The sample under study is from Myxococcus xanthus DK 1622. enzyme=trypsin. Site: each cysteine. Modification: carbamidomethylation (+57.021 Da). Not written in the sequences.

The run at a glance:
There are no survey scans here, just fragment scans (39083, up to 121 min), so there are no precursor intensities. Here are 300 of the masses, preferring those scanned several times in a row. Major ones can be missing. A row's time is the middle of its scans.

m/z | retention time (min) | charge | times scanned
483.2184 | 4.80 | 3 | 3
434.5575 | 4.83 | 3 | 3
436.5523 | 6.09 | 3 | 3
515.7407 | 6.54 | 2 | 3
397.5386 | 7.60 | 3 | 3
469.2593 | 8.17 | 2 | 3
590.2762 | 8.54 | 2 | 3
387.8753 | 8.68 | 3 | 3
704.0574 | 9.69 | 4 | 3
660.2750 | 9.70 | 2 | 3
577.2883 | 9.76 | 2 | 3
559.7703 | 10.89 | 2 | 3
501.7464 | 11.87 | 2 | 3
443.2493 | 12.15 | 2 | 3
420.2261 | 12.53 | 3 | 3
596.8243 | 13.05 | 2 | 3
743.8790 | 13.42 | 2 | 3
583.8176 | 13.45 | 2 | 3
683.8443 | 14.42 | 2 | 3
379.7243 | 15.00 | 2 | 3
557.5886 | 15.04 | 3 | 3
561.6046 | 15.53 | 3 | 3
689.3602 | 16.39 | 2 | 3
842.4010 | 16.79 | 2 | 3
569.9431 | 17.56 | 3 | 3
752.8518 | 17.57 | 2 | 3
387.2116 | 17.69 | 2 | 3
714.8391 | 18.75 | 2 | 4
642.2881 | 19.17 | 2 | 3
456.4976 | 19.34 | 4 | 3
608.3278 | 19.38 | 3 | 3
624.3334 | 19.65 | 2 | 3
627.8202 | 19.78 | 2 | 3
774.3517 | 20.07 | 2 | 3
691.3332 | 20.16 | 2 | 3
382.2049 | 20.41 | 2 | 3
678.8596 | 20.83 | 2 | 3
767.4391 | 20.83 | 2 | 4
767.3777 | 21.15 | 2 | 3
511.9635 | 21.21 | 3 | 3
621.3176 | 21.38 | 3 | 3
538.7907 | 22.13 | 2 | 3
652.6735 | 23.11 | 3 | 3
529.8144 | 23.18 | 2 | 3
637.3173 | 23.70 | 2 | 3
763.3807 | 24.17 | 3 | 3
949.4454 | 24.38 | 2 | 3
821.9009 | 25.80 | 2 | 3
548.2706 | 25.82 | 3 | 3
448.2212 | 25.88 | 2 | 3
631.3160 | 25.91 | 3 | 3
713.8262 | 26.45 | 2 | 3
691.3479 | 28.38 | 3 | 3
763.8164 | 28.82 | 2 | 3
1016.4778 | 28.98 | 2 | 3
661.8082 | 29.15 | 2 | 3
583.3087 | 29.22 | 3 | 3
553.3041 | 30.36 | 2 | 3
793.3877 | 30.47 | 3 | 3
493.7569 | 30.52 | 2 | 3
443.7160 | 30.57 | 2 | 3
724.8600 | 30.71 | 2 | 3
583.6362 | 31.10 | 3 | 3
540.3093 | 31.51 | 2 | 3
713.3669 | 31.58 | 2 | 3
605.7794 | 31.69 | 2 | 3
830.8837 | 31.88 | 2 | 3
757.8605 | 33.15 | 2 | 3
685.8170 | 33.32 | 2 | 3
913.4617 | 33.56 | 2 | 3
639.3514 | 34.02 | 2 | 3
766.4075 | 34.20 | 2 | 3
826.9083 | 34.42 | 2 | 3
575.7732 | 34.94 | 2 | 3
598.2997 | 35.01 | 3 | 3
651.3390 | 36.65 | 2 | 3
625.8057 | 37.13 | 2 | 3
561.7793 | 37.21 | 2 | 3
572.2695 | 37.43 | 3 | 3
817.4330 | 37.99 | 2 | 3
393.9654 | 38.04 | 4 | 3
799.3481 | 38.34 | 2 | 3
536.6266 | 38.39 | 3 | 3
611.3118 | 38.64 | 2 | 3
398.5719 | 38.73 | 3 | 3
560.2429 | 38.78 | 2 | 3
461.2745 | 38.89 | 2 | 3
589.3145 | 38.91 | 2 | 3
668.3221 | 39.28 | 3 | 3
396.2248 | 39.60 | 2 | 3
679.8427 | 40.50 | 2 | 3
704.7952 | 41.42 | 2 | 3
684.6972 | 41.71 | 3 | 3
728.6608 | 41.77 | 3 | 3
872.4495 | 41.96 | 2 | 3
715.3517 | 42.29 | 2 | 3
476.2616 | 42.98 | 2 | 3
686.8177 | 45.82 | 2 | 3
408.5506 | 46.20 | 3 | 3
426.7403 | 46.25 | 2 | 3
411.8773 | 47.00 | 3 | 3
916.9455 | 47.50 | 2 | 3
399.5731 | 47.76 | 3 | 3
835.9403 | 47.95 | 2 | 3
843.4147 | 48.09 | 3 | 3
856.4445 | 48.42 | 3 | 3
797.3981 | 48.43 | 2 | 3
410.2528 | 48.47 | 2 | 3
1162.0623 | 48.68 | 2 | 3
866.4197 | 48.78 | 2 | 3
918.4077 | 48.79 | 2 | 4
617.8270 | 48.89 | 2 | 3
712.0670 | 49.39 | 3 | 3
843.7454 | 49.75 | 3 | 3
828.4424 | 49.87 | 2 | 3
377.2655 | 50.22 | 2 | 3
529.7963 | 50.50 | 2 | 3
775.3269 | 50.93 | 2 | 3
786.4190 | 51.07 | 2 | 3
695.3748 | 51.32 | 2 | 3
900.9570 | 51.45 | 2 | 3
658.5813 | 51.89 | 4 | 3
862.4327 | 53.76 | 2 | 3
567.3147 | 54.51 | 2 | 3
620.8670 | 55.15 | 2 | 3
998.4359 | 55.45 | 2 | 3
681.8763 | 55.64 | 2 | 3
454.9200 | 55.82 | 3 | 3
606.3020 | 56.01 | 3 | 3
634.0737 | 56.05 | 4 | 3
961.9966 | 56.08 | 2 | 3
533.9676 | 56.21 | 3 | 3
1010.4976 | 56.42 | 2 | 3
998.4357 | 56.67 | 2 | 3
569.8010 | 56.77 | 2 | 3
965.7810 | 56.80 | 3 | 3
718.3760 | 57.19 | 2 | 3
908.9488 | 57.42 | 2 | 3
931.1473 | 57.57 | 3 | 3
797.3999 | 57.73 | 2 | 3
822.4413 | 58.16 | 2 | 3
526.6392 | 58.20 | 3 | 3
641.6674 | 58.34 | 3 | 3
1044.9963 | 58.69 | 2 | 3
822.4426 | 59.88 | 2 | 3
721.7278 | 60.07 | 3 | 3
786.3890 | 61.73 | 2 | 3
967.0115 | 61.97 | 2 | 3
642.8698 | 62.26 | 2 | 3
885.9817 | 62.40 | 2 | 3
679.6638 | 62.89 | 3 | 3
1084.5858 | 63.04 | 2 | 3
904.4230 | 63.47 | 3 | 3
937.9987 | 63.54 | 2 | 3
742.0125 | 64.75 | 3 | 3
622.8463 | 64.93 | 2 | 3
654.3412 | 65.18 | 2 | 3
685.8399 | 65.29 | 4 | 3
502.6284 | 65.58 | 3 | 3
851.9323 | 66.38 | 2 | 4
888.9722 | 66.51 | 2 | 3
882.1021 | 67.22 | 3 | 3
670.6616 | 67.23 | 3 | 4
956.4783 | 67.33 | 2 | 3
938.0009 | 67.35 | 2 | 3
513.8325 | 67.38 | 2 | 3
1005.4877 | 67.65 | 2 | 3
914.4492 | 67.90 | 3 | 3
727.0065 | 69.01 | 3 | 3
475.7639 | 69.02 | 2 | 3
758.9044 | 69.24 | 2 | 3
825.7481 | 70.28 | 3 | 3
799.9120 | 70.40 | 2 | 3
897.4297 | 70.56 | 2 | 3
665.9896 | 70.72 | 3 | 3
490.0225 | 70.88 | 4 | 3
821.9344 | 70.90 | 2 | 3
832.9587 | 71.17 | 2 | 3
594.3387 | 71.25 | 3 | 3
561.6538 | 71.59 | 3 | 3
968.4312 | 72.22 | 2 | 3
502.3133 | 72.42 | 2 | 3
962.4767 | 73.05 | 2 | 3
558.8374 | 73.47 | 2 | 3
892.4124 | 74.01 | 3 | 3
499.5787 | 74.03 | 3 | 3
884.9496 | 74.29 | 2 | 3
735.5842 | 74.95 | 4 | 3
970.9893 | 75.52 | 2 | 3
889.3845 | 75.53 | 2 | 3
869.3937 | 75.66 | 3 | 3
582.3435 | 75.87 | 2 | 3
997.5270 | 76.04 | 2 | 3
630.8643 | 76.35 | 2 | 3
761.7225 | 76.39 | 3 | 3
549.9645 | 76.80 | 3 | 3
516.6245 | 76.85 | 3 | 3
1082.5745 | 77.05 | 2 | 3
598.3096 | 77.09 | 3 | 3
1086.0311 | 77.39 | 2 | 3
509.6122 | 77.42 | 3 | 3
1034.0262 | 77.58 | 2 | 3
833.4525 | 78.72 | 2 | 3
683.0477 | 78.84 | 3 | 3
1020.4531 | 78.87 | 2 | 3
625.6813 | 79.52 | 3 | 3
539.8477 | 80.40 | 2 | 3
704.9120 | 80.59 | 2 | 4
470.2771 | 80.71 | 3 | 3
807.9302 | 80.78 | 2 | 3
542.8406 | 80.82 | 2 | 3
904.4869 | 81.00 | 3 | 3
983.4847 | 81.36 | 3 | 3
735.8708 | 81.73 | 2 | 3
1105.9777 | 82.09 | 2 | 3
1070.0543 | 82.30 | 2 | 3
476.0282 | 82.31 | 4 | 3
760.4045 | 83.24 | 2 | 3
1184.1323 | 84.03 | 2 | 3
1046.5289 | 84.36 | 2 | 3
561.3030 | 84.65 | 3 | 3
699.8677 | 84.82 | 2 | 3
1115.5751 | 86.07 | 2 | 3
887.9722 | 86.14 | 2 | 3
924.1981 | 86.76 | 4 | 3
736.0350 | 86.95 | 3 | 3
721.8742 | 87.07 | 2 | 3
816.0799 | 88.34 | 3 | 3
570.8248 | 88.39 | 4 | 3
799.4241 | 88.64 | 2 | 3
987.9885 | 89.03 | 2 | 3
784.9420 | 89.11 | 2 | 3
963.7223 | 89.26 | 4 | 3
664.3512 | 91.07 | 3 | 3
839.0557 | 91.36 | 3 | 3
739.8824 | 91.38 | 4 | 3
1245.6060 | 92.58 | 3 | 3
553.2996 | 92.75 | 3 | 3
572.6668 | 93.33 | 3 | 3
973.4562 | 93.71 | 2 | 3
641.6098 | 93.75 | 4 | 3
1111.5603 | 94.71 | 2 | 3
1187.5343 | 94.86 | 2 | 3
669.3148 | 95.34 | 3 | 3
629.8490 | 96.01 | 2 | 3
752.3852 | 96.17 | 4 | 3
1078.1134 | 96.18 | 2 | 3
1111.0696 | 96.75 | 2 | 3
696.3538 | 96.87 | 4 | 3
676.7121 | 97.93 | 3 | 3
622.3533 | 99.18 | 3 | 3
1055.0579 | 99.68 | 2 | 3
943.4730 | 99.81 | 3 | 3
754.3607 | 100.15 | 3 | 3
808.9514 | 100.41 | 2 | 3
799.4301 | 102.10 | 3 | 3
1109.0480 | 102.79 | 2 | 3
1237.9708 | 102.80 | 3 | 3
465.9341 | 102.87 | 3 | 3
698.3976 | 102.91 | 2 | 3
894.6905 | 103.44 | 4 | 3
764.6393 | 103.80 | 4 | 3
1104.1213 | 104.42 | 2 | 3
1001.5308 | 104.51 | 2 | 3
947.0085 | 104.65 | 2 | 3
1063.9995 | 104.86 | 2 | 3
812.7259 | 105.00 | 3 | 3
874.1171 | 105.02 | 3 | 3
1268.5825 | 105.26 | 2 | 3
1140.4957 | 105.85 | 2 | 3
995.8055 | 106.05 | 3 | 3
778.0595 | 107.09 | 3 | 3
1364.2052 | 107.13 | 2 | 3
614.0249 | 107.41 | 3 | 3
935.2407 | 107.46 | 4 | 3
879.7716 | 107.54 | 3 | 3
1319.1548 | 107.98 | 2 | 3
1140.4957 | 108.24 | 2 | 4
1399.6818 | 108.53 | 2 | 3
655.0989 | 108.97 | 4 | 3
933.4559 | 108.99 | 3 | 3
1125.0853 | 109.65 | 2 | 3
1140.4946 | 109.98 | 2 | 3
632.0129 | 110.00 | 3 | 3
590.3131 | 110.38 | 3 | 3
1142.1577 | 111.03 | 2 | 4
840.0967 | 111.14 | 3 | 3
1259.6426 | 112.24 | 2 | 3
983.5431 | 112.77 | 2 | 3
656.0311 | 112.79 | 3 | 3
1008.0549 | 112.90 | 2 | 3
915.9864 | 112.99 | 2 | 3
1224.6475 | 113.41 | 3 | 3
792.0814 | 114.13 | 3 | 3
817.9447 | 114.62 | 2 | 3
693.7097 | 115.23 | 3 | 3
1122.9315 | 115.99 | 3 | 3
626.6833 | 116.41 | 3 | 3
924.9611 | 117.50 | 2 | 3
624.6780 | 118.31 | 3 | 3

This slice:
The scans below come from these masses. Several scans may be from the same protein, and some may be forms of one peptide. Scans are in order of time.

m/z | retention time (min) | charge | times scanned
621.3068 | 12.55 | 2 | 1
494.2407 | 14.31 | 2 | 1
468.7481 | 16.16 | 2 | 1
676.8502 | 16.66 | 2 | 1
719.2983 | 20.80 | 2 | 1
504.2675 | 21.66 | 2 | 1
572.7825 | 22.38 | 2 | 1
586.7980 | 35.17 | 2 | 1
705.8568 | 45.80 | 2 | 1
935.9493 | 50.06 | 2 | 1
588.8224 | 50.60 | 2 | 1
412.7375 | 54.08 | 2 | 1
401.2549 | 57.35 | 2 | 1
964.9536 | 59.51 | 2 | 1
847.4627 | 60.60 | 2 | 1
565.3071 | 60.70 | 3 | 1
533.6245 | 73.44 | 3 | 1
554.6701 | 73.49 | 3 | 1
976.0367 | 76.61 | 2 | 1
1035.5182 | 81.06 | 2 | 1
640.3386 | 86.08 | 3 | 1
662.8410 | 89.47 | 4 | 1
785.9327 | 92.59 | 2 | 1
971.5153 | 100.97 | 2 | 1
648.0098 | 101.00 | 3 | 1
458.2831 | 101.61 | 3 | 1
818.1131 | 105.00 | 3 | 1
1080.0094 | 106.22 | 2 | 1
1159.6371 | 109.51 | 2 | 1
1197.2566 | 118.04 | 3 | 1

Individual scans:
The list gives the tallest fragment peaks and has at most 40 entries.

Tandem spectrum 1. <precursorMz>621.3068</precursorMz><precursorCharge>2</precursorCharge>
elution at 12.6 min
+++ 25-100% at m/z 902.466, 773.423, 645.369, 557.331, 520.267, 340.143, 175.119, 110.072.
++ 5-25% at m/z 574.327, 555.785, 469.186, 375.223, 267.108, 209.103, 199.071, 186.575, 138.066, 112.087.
Assignments:
y1 +R	175.119
y6	574.327
y7 +A	645.369
y8 +Q	773.423
y9 +E	902.466
y10++ +H	520.267
y11++ +A	555.785
b3 +MAH	340.143
b4 +E	469.186
int AH	209.103
int HE	267.108
imm(H)	110.072
imm(R-NH3)	112.087
Matches: {"MAHEQAGALSAR": "confident"}

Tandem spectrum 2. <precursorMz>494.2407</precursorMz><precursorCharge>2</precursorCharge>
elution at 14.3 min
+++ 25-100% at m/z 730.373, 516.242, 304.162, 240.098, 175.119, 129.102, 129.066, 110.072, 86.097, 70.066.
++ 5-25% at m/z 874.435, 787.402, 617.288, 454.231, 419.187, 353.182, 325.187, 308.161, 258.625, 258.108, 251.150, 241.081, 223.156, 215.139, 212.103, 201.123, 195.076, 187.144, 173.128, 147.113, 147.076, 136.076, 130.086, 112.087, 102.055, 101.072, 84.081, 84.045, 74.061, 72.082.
Assignments:
y1 +R	175.119
y2 +E	304.162
y3 +D	419.187
y4 +P	516.242
y4++	258.625
y5 +T	617.288
y6 +L	730.373
b2 +EQ	258.108
b2-H2O	240.098
b2-NH3	241.081
b3-H2O	353.182
b4-H2O	454.231
a1	102.055
int LT-CO	187.144
int LT	215.139
imm(P)	70.066
imm(T)	74.061
imm(E-H2O)	84.045
imm(L/I)	86.097
imm(Q)	101.072
imm(R-NH3)	112.087
Matches: {"EQLTPDER": "confident"}

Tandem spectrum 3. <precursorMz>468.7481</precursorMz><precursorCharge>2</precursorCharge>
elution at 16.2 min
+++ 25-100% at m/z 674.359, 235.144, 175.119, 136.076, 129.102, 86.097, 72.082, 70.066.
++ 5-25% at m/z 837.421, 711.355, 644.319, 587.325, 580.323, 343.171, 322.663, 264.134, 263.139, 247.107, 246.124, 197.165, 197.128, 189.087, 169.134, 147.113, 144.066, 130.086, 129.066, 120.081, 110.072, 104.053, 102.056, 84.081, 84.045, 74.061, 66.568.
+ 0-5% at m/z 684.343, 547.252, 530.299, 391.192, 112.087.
Assignments:
y1 +R	175.119
y5	530.299
y6 +G	587.325
y7 +S	674.359
y8 +Y	837.421
b2 +VY	263.139
a2	235.144
imm(V)	72.082
imm(L/I)	86.097
imm(R-NH3)	112.087
imm(Y)	136.076
Matches: {"VYSGGNLAR": "confident"}

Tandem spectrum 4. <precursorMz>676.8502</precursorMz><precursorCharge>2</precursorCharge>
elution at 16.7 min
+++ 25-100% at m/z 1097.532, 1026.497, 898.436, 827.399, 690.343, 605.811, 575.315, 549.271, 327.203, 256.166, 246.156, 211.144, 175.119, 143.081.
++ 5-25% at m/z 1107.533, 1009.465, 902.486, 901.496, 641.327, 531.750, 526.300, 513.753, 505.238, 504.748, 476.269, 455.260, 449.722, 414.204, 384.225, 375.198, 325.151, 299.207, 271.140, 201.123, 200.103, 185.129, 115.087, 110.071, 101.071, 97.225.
Assignments:
y1 +R	175.119
y2 +A	246.156
y3 +E	375.198
y5 +TV	575.315
y6 +D	690.343
y7 +H	827.399
y7++	414.204
y8 +A	898.436
y8++	449.722
y9 +Q	1026.497
y9++	513.753
y10 +A	1097.532
y10++	549.271
y11++ +L	605.811
y12++ +A	641.327
b2 +AA	143.081
b3 +L	256.166
b4 +A	327.203
b5 +Q	455.260
b6 +A	526.300
b11	1107.533
y9-NH3	1009.465
y9-H2O++	504.748
y9-NH3++	505.238
a2	115.087
a4	299.207
int AL	185.129
int AQ	200.103
int TV	201.123
int AQA	271.140
int ALAQ	384.225
imm(Q)	101.071
imm(H)	110.071
Matches: {"AALAQAHDTVEAR": "confident"}

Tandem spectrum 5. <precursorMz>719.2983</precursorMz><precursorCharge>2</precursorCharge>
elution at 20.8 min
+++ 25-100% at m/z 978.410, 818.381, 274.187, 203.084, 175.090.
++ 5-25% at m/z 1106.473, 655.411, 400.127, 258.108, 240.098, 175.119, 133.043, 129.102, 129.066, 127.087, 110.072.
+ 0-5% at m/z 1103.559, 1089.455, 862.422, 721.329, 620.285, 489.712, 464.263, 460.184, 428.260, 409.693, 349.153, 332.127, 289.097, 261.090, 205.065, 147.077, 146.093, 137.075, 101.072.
Assignments:
y1 +R	175.119
y2 +V	274.187
y5 +CAD	620.285
y6 +T	721.329
y7 +P	818.381
y7++	409.693
y8 +C	978.410
y8++	489.712
y9 +Q	1106.473
b2 +AM	203.084
b3 +E	332.127
b4 +Q	460.184
y9-NH3	1089.455
a2	175.090
int EQ-H2O	240.098
int EQ	258.108
int ME	261.090
int QC	289.097
imm(Q)	101.072
imm(C(cam))	133.043
Matches: {"AMEQCPTCADVR": "confident"}

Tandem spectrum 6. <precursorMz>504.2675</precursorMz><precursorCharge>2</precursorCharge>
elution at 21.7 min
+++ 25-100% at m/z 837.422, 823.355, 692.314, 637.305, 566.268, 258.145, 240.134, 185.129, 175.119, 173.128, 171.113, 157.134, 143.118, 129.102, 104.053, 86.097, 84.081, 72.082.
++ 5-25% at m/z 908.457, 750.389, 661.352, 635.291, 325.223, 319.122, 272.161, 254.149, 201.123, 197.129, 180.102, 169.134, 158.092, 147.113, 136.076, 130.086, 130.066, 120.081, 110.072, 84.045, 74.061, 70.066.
Assignments:
y1 +R	175.119
y5	566.268
y6 +A	637.305
y7 +L	750.389
y8 +S	837.422
y9 +A	908.457
b2 +VA	171.113
b3 +S	258.145
y1-NH3	158.092
b3-H2O	240.134
a2	143.118
int LA-CO	157.134
int SL-CO	173.128
int LA	185.129
int SL	201.123
int ASL-H2O	254.149
int ASL	272.161
imm(V)	72.082
imm(L/I)	86.097
imm(Y)	136.076
Matches: {"VASLAGGYNR": "confident"}

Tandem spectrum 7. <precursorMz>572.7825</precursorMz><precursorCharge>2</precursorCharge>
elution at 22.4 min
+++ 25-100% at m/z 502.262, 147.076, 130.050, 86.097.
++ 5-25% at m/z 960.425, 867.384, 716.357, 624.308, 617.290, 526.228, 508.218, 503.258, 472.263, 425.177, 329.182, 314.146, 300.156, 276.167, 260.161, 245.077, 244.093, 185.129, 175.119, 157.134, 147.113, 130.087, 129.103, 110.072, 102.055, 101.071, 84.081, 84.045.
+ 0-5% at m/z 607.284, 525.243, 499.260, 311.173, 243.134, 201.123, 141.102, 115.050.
Assignments:
y1 +Q	147.076
y2 +I	260.161
b4	314.146
y1-NH3	130.050
y2-NH3	243.134
b5-NH3	425.177
b6-H2O	525.243
b6-NH3	526.228
b7-H2O	624.308
b10-H2O	867.384
a1	101.071
int GG	115.050
int TV	201.123
int GGE	244.093
int GEI	300.156
int QTV-H2O	311.173
int QTV	329.182
imm(E-H2O)	84.045
imm(L/I)	86.097
imm(E)	102.055
Matches: {"QAGGQTVGGEIQ": "probable"}

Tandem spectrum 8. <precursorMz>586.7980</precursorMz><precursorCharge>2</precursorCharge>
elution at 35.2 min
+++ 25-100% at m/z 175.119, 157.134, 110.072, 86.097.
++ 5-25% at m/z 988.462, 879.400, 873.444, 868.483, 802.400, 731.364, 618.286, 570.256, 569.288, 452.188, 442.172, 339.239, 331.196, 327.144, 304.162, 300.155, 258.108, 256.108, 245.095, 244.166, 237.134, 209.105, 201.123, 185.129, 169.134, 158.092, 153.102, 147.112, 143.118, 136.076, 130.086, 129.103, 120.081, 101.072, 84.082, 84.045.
Assignments:
y1 +R	175.119
y5	618.286
y6 +L	731.364
y7 +A	802.400
y8 +A	873.444
y9 +D	988.462
b2 +AL	185.129
b3 +D	300.155
y1-NH3	158.092
a2	157.134
int DAA	258.108
imm(E-H2O)	84.045
imm(L/I)	86.097
Matches: {"ALDAALEEANR": "confident"}

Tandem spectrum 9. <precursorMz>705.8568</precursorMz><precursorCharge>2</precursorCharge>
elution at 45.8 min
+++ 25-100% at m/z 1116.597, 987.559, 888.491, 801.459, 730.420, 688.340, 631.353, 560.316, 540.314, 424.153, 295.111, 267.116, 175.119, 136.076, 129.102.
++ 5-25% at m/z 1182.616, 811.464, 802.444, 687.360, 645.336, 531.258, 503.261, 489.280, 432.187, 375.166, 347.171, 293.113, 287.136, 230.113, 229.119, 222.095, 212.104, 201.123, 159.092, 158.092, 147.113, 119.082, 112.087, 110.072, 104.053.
Assignments:
y1 +R	175.119
y4 +SQV	489.280
y5 +A	560.316
y6 +A	631.353
y7 +V	730.420
y8 +A	801.459
y9 +S	888.491
y10 +V	987.559
y11 +E	1116.597
b2 +MY	295.111
b3 +E	424.153
y1-NH3	158.092
a2	267.116
int EV-CO	201.123
int AAS-H2O	212.104
int EV	229.119
int AAS	230.113
int ASQ	287.136
int YE	293.113
imm(M)	104.053
imm(R-NH3)	112.087
imm(Y)	136.076
Matches: {"MYEVSAVAASQVR": "confident"}

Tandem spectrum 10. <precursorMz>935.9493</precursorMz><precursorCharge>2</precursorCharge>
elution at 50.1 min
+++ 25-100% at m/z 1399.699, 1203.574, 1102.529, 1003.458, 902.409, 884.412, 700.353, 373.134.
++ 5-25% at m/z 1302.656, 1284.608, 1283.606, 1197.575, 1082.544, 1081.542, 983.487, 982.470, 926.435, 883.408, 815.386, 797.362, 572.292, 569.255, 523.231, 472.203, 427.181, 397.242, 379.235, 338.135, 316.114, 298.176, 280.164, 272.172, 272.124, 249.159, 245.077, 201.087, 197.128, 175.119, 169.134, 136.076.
Assignments:
y1 +R	175.119
y5	572.292
y7 +GA	700.353
y8 +N(deam)	815.386
y9 +S	902.409
y10 +T	1003.458
y11 +V	1102.529
y12 +T	1203.574
y13 +V	1302.656
y14 +P	1399.699
b3 +VGD	272.124
b5 +EA	472.203
b6 +P	569.255
int PV-CO	169.134
int PV	197.128
int EA	201.087
int DE	245.077
int PVT-H2O	280.164
int PVT	298.176
int DEA	316.114
int GDEA	373.134
int PVTV	397.242
Matches: {"VGDEAPVTVTSN(deam)GAPGGWR": "confident"}

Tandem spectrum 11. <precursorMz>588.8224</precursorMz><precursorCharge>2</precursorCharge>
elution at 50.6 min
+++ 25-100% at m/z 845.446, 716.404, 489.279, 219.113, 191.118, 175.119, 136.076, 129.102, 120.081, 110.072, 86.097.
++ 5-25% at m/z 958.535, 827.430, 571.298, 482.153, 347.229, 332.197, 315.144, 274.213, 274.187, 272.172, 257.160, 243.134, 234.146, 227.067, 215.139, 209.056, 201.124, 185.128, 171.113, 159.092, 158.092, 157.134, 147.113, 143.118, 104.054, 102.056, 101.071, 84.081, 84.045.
Assignments:
y1 +R	175.119
y2 +V	274.187
y4 +SQ	489.279
y6 +QV	716.404
y7 +E	845.446
y8 +L	958.535
b2 +FA	219.113
b3 +L	332.197
y1-NH3	158.092
y2-NH3	257.160
y7-H2O	827.430
a2	191.118
int AL-CO	157.134
int AL	185.128
int LE-CO	215.139
int LE	243.134
imm(E-H2O)	84.045
imm(L/I)	86.097
imm(Q)	101.071
imm(E)	102.056
imm(F)	120.081
Matches: {"FALEQVSQVR": "confident"}

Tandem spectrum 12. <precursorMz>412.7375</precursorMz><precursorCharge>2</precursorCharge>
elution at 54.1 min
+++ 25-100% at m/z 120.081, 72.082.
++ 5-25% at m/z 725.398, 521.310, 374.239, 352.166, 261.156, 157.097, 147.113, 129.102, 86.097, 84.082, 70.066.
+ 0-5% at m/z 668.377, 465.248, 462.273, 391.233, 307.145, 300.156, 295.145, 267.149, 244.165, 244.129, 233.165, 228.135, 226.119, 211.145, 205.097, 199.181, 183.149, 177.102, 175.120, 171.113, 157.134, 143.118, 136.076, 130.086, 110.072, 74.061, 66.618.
Assignments:
y1 +K	147.113
y2 +N	261.156
y3 +L	374.239
y4 +F	521.310
y5 +F	668.377
y6 +G	725.398
b2 +VG	157.097
y1-NH3	130.086
y2-NH3	244.129
a2	129.102
int GF-CO	177.102
int GF	205.097
int LN	228.135
int FF-CO	267.149
int FF	295.145
int GFF	352.166
int GFFL	465.248
imm(V)	72.082
imm(K-NH3)	84.082
imm(L/I)	86.097
imm(F)	120.081
Matches: {"VGFFLNK": "confident"}

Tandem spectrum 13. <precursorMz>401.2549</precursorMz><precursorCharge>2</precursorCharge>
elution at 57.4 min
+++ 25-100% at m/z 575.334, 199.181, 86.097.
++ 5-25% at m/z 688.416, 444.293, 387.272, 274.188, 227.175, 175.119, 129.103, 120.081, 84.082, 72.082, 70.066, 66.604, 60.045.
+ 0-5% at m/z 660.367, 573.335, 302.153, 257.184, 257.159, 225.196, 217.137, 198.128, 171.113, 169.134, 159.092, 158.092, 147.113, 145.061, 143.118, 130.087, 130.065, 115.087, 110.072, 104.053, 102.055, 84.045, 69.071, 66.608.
Assignments:
y1 +R	175.119
y2 +V	274.188
y3 +L	387.272
y4 +G	444.293
y5 +M	575.334
y6 +L	688.416
b2 +IL	227.175
y1-NH3	158.092
y2-NH3	257.159
a2	199.181
int GL-CO	143.118
int GL	171.113
int LMG	302.153
imm(V)	72.082
imm(L/I)	86.097
imm(M)	104.053
Matches: {"ILMGLVR": "confident"}

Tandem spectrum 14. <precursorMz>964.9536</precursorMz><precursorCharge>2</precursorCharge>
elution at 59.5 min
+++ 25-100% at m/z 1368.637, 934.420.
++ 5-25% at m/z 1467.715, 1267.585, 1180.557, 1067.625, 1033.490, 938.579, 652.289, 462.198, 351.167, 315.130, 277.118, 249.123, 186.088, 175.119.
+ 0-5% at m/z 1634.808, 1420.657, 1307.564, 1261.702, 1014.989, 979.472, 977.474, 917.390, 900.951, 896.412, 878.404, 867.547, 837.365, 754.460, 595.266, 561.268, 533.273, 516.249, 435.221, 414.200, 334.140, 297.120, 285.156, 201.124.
Assignments:
y1 +R	175.119
y4 +PCY	595.266
y5 +G	652.289
y7 +GQ	837.365
y8 +P	934.420
y9 +V	1033.490
y10 +F	1180.557
y11 +S	1267.585
y12 +T	1368.637
y13 +V	1467.715
b2 +FE	277.118
b3 +G	334.140
b4 +Q	462.198
b5 +V	561.268
b8 +TSF	896.412
y8-NH3	917.390
b8-H2O	878.404
b9-H2O	977.474
a2	249.123
a5	533.273
int GQ	186.088
int VT	201.124
int GQV	285.156
int EGQ-H2O	297.120
int EGQ	315.130
int EGQV	414.200
int VTSF	435.221
Matches: {"FEGQVTSFVPGQGPCYR": "confident"}

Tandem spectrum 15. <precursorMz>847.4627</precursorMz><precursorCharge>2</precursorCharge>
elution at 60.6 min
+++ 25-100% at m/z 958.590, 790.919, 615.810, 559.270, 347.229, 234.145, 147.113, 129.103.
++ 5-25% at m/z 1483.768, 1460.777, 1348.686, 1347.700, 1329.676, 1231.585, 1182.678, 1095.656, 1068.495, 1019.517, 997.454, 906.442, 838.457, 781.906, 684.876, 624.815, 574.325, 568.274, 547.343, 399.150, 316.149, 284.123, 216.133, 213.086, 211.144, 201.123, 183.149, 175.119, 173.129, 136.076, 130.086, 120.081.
Assignments:
y1 +K	147.113
y2 +S	234.145
y3 +I	347.229
y5 +TV	547.343
y9	958.590
y10 +H	1095.656
y11 +S	1182.678
y13++ +AD	684.876
y14 +D	1483.768
y15++ +P	790.919
b2 +IP	211.144
b9	906.442
b10 +L	1019.517
b12++ +QT	624.815
b13 +V	1347.700
b14 +I	1460.777
y1-H2O	129.103
y1-NH3	130.086
y2-H2O	216.133
y15-H2O++	781.906
b12-NH3	1231.585
b12-H2O++	615.810
b13-H2O	1329.676
a2	183.149
precursor-H2O++	838.457
int TV-CO	173.129
int TV	201.123
int PD	213.086
int PDA	284.123
int PDAD	399.150
Matches: {"IPDADSHGLLQTVISK": "confident"}

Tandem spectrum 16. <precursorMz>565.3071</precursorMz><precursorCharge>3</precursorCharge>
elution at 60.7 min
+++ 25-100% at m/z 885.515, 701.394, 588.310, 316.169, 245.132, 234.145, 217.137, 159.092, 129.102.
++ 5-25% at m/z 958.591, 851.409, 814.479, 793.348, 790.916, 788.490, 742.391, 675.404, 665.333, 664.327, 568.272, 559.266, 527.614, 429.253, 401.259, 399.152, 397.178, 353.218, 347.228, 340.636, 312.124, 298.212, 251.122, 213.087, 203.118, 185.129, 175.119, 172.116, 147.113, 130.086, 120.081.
Same neutral mass as scan 15, in a different charge state and at about the same time. Shared peaks include that scan's y1, y2, y3, y9 and y15++.
Assignments:
y1 +K	147.113
y2 +S	234.145
y3 +I	347.228
y6 +QTV	675.404
y7 +L	788.490
y9 +GL	958.591
y14++	742.391
y15++ +P	790.916
y15+++	527.614
b8	793.348
b8++	397.178
y1-H2O	129.102
y1-NH3	130.086
int PDAD	399.152
Matches: {"IPDADSHGLLQTVISK": "confident"}
Likely co-fragmented peptide: MIALLPTSGAR/2 at m/z 565.33, with y1 175.119, b2 245.132, b3 316.169, b4 429.253, y6 588.310, y7 701.394, y8 814.479, y9 885.515

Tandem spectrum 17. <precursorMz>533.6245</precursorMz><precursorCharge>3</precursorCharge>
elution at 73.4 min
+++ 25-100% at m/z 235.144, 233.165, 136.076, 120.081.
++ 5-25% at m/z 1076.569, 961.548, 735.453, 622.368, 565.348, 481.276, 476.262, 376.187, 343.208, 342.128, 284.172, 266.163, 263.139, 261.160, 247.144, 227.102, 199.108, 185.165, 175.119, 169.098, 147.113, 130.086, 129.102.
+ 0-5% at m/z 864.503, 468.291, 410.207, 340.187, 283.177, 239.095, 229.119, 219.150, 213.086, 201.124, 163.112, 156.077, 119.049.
Assignments:
y1 +K	147.113
y2 +H	284.172
y4 +AL	468.291
y5 +P	565.348
y5++	283.177
y6 +G	622.368
y7 +L	735.453
y8 +E	864.503
y9 +P	961.548
y9++	481.276
y10 +D	1076.569
b2 +YV	263.139
b3 +F	410.207
y1-H2O	129.102
y1-NH3	130.086
y2-H2O	266.163
a2	235.144
int PA	169.098
int PE-CO	199.108
int LD-CO	201.124
int DP	213.086
int VF-CO	219.150
int PE	227.102
int LD	229.119
int FL-CO	233.165
int VF	247.144
int FL	261.160
int PEL	340.187
int DPE	342.128
int FLD	376.187
imm(F)	120.081
imm(Y)	136.076
Matches: {"YVFLDPELGPALHK": "confident"}

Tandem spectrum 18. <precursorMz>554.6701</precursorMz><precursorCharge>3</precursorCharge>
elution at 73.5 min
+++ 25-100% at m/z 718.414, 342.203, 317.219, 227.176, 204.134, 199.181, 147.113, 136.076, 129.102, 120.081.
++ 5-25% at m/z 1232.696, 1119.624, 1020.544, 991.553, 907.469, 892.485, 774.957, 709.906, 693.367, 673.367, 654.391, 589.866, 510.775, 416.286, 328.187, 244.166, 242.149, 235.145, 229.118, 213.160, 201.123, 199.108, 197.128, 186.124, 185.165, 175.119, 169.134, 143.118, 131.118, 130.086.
Assignments:
y1 +K	147.113
y2 +G	204.134
y3 +L	317.219
y4 +V	416.286
y11++	589.866
y12++ +E	654.391
y13++ +Q	718.414
y14++ +L	774.957
b2 +IL	227.176
y1-H2O	129.102
y1-NH3	130.086
y2-H2O	186.124
y13-NH3++	709.906
a2	199.181
int LV-CO	185.165
int LV	213.160
int LQ	242.149
int ELV	342.203
Matches: {"ILQEGRPPLELVLGK": "confident"}

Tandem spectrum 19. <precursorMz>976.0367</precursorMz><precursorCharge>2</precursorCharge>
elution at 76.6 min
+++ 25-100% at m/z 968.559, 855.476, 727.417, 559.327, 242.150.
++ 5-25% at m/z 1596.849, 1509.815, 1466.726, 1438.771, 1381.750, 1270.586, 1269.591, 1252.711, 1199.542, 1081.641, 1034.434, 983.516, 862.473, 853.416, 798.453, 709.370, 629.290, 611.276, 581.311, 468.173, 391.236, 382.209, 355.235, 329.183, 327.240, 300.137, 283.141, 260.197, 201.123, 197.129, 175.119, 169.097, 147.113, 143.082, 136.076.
Assignments:
y1 +K	147.113
y2 +L	260.197
y3 +M	391.236
y5 +PA	559.327
y7 +PA	727.417
y8 +A	798.453
y9 +G	855.476
y10 +I	968.559
y11 +L	1081.641
y13 +GN	1252.711
y14 +E	1381.750
y15 +G	1438.771
y16 +A	1509.815
y17 +S	1596.849
b2 +AA	143.082
b3 +V	242.150
b4 +I	355.235
b11	983.516
a4	327.240
int AP	169.097
int IS	201.123
int PAM	300.137
int ISAG	329.183
int PAPAML	581.311
Matches: {"AAVISAGEGNLIGAPAPAMLK": "confident"}

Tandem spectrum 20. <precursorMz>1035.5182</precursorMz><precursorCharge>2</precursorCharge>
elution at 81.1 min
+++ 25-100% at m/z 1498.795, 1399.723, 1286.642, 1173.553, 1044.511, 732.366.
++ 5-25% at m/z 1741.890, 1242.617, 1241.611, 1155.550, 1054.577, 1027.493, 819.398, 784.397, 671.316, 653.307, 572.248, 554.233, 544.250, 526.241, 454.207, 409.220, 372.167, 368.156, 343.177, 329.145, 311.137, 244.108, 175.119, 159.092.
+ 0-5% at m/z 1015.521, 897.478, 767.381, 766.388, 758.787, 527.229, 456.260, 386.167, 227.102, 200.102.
Assignments:
y1 +R	175.119
y3 +SF	409.220
y6 +PPE	732.366
y7 +S	819.398
y9 +PQ	1044.511
y10 +E	1173.553
y11 +I	1286.642
y12 +L	1399.723
y13 +V	1498.795
y15 +GW	1741.890
b3 +EAQ	329.145
b4 +G	386.167
b5 +W	572.248
b6 +V	671.316
b7 +L	784.397
b8 +I	897.478
y9-NH3	1027.493
y10-H2O	1155.550
b3-H2O	311.137
b4-H2O	368.156
b5-H2O	554.233
b6-H2O	653.307
b7-H2O	766.388
b7-NH3	767.381
a5	544.250
int AQ	200.102
int EP	227.102
int GW	244.108
int GWV	343.177
int QGW	372.167
int GWVL	456.260
imm(W)	159.092
Matches: {"EAQGWVLIEPQSPPESFR": "confident"}

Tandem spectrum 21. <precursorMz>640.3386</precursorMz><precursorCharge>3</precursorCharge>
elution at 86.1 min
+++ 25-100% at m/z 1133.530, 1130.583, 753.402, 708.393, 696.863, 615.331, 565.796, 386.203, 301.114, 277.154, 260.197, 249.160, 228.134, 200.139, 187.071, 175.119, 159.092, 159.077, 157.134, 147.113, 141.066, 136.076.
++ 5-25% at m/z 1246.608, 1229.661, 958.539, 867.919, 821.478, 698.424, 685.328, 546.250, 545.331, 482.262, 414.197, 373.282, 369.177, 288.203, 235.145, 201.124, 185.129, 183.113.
Assignments:
y1 +K	147.113
y2 +L	260.197
y3 +I	373.282
y5 +GD	545.331
y6 +Y	708.393
y7 +I	821.478
y8 +H	958.539
y10 +GD	1130.583
y10++	565.796
y11 +V	1229.661
y11++	615.331
y12++ +Y	696.863
y13++ +L	753.402
b2 +GE	187.071
b3 +N	301.114
b4 +I	414.197
a2	159.077
a4	386.203
int NI-CO	200.139
int NI	228.134
int LY-CO	249.160
int LY	277.154
imm(Y)	136.076
Matches: {"GENILYVGDHIYGDILK": "confident"}

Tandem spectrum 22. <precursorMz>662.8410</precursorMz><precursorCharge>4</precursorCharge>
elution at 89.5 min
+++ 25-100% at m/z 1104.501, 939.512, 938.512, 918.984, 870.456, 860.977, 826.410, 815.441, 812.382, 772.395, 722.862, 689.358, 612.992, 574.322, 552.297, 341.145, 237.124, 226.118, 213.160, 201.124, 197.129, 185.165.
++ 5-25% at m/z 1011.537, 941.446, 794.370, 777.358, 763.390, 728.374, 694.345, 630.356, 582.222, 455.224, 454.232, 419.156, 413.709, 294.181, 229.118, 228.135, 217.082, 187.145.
Assignments:
y4	552.297
y5 +H	689.358
y6 +H	826.410
y6++	413.709
y7 +D	941.446
y8 +Y	1104.501
y11++ +GLL	694.345
y12++ +G	722.862
y13++ +V	772.395
y15++ +PV	870.456
y16++ +P	918.984
y16+++	612.992
b2 +LV	213.160
b7	812.382
y13-H2O++	763.390
b7-H2O	794.370
a2	185.165
int PV	197.129
int SE	217.082
int GGL	228.135
int PPV	294.181
Matches: {"LVSEYGYPPVVGGLLYDHHFVMR": "confident"}

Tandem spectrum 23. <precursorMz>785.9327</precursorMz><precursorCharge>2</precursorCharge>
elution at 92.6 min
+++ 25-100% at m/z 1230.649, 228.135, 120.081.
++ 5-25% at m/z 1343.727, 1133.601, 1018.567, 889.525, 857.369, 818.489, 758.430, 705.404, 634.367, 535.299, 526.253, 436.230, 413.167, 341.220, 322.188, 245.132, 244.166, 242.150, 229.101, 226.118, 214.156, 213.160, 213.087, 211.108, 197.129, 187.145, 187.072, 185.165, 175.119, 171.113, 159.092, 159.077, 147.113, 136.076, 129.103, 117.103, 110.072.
Assignments:
y1 +R	175.119
y3 +FN	436.230
y4 +V	535.299
y5 +V	634.367
y6 +A	705.404
y7 +I	818.489
y8 +A	889.525
y9 +E	1018.567
y10 +D	1133.601
y11 +P	1230.649
y12 +L	1343.727
b2 +VQ	228.135
b3 +L	341.220
b2-NH3	211.108
int AV	171.113
int PD	213.087
int QL-CO	214.156
int QL	242.150
int PDEA	413.167
int PDEAI	526.253
imm(F)	120.081
Matches: {"VQLPDEAIAVVFNR": "confident"}

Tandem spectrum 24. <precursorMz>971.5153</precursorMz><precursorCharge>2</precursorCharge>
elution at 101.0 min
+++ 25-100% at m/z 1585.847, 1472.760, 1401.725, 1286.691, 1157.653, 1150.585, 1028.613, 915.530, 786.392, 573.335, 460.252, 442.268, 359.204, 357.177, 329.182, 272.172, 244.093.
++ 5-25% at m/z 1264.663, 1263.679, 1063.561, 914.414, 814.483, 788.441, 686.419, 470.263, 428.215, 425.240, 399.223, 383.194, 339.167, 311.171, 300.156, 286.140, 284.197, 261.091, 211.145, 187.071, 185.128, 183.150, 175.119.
Assignments:
y1 +R	175.119
y2 +P	272.172
y3 +S	359.204
y4 +T	460.252
y5 +L	573.335
y6 +L	686.419
y7 +Q	814.483
y8 +T	915.530
y9 +L	1028.613
y10 +E	1157.653
y11 +E	1286.691
y12 +D	1401.725
y13 +A	1472.760
y14 +L	1585.847
b2 +AD	187.071
b3 +G	244.093
b4 +L	357.177
b5 +L	470.263
b9	914.414
b4-H2O	339.167
a4	329.182
a5	442.268
int LA	185.128
int GLL	284.197
int DGL	286.140
int LAD	300.156
int DGLL	399.223
Matches: {"ADGLLADEELTQLLTSPR": "confident"}

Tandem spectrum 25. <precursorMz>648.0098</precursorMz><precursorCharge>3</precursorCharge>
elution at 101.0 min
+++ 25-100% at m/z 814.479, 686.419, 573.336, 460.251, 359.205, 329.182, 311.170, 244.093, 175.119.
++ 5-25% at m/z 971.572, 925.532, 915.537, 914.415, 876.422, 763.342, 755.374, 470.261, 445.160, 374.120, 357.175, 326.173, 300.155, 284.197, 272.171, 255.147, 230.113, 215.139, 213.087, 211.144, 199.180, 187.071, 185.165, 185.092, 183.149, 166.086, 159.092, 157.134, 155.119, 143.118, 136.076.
Same neutral mass as scan 24, in a different charge state and at about the same time. The peaks in common include that scan's b9, y1, y2, y3, y4, y5, y6 and y7.
Assignments:
y1 +R	175.119
y2 +P	272.171
y3 +S	359.205
y4 +T	460.251
y5 +L	573.336
y6 +L	686.419
y7 +Q	814.479
b2 +AD	187.071
b3 +G	244.093
b4 +L	357.175
b5 +L	470.261
b9	914.415
y2-NH3	255.147
a4	329.182
int SP	185.092
int LT	215.139
int TQ	230.113
int GLL	284.197
int LAD	300.155
int DEE	374.120
int ADEE	445.160
Matches: {"ADGLLADEELTQLLTSPR": "confident"}

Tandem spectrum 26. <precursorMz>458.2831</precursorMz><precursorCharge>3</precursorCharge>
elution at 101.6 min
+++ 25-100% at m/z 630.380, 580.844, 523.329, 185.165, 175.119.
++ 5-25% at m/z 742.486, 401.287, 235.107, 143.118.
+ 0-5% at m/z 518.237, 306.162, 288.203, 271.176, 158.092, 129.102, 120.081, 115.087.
Assignments:
y1 +R	175.119
y2 +L	288.203
y3 +L	401.287
y6 +DLL	742.486
y8++ +FR	523.329
y9++ +D	580.844
y10++ +V	630.380
y1-NH3	158.092
y2-NH3	271.176
a2	185.165
imm(F)	120.081
Matches: {"LVDFRDLLLLR": "confident"}

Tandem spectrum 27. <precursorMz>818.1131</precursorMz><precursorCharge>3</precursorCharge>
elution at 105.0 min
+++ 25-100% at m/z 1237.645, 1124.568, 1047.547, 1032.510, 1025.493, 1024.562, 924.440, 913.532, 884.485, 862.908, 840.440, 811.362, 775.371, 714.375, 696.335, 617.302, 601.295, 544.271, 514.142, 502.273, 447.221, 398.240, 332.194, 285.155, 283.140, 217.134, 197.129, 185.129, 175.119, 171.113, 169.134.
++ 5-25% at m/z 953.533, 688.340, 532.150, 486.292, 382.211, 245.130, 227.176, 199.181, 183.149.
Assignments:
y4	332.194
y5 +N(deam)	447.221
y6 +P	544.271
y7 +G	601.295
y8 +L	714.375
y10 +GL	884.485
y11 +Y	1047.547
b2 +AL	185.129
b8	840.440
b9 +I	953.533
b10 +A	1024.562
int PGQ	283.140
int GQV	285.155
int PGQV	382.211
Matches: {"ALQGLDLEIAPGQVYGLLGPN(deam)GAGK": "probable"}

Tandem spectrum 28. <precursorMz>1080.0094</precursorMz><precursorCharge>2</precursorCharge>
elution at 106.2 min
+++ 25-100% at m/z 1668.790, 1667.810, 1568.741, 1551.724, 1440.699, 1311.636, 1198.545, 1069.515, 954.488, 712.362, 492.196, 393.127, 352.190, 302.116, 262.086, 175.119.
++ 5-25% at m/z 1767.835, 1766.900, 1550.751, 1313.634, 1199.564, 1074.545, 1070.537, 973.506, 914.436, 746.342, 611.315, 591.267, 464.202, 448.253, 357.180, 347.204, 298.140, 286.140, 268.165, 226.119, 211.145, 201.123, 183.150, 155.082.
Assignments:
y1 +R	175.119
y3 +AT	347.204
y4 +T	448.253
y5 +Y	611.315
y6 +T	712.362
y8 +EI	954.488
y9 +D	1069.515
y10 +E	1198.545
y11 +I	1311.636
y12 +E	1440.699
y13 +Q	1568.741
y14 +V	1667.810
y15 +V	1766.900
b2 +TC	262.086
b3 +M	393.127
b4 +V	492.196
b5 +V	591.267
y13-H2O	1550.751
y13-NH3	1551.724
a4	464.202
int VQE	357.180
Matches: {"TCMVVQEIEDEITYTATR": "confident"}

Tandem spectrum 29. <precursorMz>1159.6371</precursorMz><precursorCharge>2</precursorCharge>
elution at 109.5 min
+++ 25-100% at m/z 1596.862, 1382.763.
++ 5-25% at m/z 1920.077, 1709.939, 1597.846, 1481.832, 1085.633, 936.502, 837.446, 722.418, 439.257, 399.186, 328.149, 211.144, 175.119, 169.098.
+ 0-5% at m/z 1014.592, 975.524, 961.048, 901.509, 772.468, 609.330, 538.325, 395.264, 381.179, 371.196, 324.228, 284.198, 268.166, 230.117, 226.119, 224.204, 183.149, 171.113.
Assignments:
y1 +R	175.119
y7	772.468
y8 +E	901.509
y9 +L	1014.592
y10 +A	1085.633
y13 +PEA	1382.763
y14 +V	1481.832
y15 +D	1596.862
y16 +L	1709.939
y18 +PL	1920.077
b2 +AP	169.098
b4 +TE	399.186
b6 +PL	609.330
b7 +L	722.418
b8 +D	837.446
b9 +V	936.502
b4-H2O	381.179
int PL-CO	183.149
int PL	211.144
int PLL	324.228
int PTE	328.149
int PLLD	439.257
int PLLDV	538.325
Matches: {"APTEPLLDVPEAALEANSVILR": "confident"}

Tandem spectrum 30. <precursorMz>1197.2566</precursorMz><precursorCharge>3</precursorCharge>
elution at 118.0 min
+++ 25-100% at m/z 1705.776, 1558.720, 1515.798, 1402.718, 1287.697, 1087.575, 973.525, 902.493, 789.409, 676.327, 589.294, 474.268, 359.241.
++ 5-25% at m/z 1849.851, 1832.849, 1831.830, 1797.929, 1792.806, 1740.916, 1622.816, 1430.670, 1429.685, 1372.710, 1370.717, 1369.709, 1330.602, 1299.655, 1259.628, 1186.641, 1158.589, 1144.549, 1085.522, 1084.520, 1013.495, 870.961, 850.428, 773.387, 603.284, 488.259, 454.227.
Assignments: no ion series assigned
Matches: no confident match

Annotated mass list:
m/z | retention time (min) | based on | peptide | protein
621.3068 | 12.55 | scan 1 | MAHEQAGALSAR | HAD superfamily (Subfamily IG) hydrolase, 5'-nucleotidase (Q1D628)
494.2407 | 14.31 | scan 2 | EQLTPDER | HAD superfamily (Subfamily IG) hydrolase, 5'-nucleotidase (Q1D628)
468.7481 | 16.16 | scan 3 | VYSGGNLAR | HAD superfamily (Subfamily IG) hydrolase, 5'-nucleotidase (Q1D628)
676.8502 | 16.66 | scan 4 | AALAQAHDTVEAR | DUF4340 domain-containing protein (Q1DF57)
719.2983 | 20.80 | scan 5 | AMEQCPTCADVR | DUF4034 domain-containing protein (Q1D1M9)
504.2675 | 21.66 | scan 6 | VASLAGGYNR | Molybdopterin-synthase adenylyltransferase (Q1D966)
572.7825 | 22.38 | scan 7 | QAGGQTVGGEIQ | pilH
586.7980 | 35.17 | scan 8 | ALDAALEEANR | DUF4034 domain-containing protein (Q1D1M9)
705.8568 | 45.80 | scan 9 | MYEVSAVAASQVR | DUF4340 domain-containing protein (Q1DF57)
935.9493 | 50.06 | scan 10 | VGDEAPVTVTSN(deam)GAPGGWR | DUF4340 domain-containing protein (Q1DF57)
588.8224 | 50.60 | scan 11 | FALEQVSQVR | DUF4340 domain-containing protein (Q1DF57)
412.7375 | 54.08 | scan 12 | VGFFLNK | pilH
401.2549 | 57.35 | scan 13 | ILMGLVR | pilH
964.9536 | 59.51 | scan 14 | FEGQVTSFVPGQGPCYR | Molybdopterin-synthase adenylyltransferase (Q1D966)
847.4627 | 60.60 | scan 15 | IPDADSHGLLQTVISK | pilH
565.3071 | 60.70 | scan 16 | IPDADSHGLLQTVISK | pilH
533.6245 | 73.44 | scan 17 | YVFLDPELGPALHK | HAD superfamily (Subfamily IG) hydrolase, 5'-nucleotidase (Q1D628)
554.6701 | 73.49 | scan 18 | ILQEGRPPLELVLGK | DUF4340 domain-containing protein (Q1DF57)
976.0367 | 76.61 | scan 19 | AAVISAGEGNLIGAPAPAMLK | Metallo-beta-lactamase family protein (Q1D0G4)
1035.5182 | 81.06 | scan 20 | EAQGWVLIEPQSPPESFR | DUF4340 domain-containing protein (Q1DF57)
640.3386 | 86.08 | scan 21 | GENILYVGDHIYGDILK | HAD superfamily (Subfamily IG) hydrolase, 5'-nucleotidase (Q1D628)
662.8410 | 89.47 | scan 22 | LVSEYGYPPVVGGLLYDHHFVMR | HAD superfamily (Subfamily IG) hydrolase, 5'-nucleotidase (Q1D628)
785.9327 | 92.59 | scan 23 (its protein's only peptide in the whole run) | VQLPDEAIAVVFNR | histidine kinase (Q1D0H0) (rests on one peptide)
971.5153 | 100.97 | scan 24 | ADGLLADEELTQLLTSPR | HAD superfamily (Subfamily IG) hydrolase, 5'-nucleotidase (Q1D628)
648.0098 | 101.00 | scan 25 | ADGLLADEELTQLLTSPR | HAD superfamily (Subfamily IG) hydrolase, 5'-nucleotidase (Q1D628)
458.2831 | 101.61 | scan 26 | LVDFRDLLLLR | DUF4340 domain-containing protein (Q1DF57)
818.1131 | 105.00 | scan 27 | ALQGLDLEIAPGQVYGLLGPN(deam)GAGK | pilH
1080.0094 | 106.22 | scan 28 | TCMVVQEIEDEITYTATR | HAD superfamily (Subfamily IG) hydrolase, 5'-nucleotidase (Q1D628)
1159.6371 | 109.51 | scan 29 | APTEPLLDVPEAALEANSVILR | Metallo-beta-lactamase family protein (Q1D0G4)
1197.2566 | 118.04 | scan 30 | not assigned | -

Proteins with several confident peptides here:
- Scans 1, 2, 3, 17, 21, 22, 24, 25 and 28: 8 peptides of HAD superfamily (Subfamily IG) hydrolase, 5'-nucleotidase (MXAN_3709, Q1D628). These scans cover residues 45-62, 116-138, 251-264, 348-356, 365-381, 390-407, 445-452 and 542-553 of its 569 residues.
- Scans 4, 9, 10, 11, 18, 20 and 26: 7 peptides of DUF4340 domain-containing protein (MXAN_0446, Q1DF57). These scans cover residues 126-140, 196-214, 258-270, 301-313, 316-336 and 349-366 of its 465 residues.
- Scans 5 and 8: 2 peptides of DUF4034 domain-containing protein (MXAN_5292, Q1D1M9). These scans cover residues 228-239 and 324-334 of its 535 residues.
- Scans 6 and 14: 2 peptides of Molybdopterin-synthase adenylyltransferase (MXAN_2588, Q1D966). These scans cover residues 111-120 and 287-303 of its 399 residues.
- Scans 7, 12, 13, 15, 16 and 27: 5 peptides of PilH (pilH, O30385). These scans cover residues 24-30, 34-58, 64-70, 276-291 and 315-326 of its 326 residues.
- Scans 19 and 29: 2 peptides of Metallo-beta-lactamase family protein (MXAN_5721, Q1D0G4). These scans cover residues 182-203 and 260-280 of its 447 residues.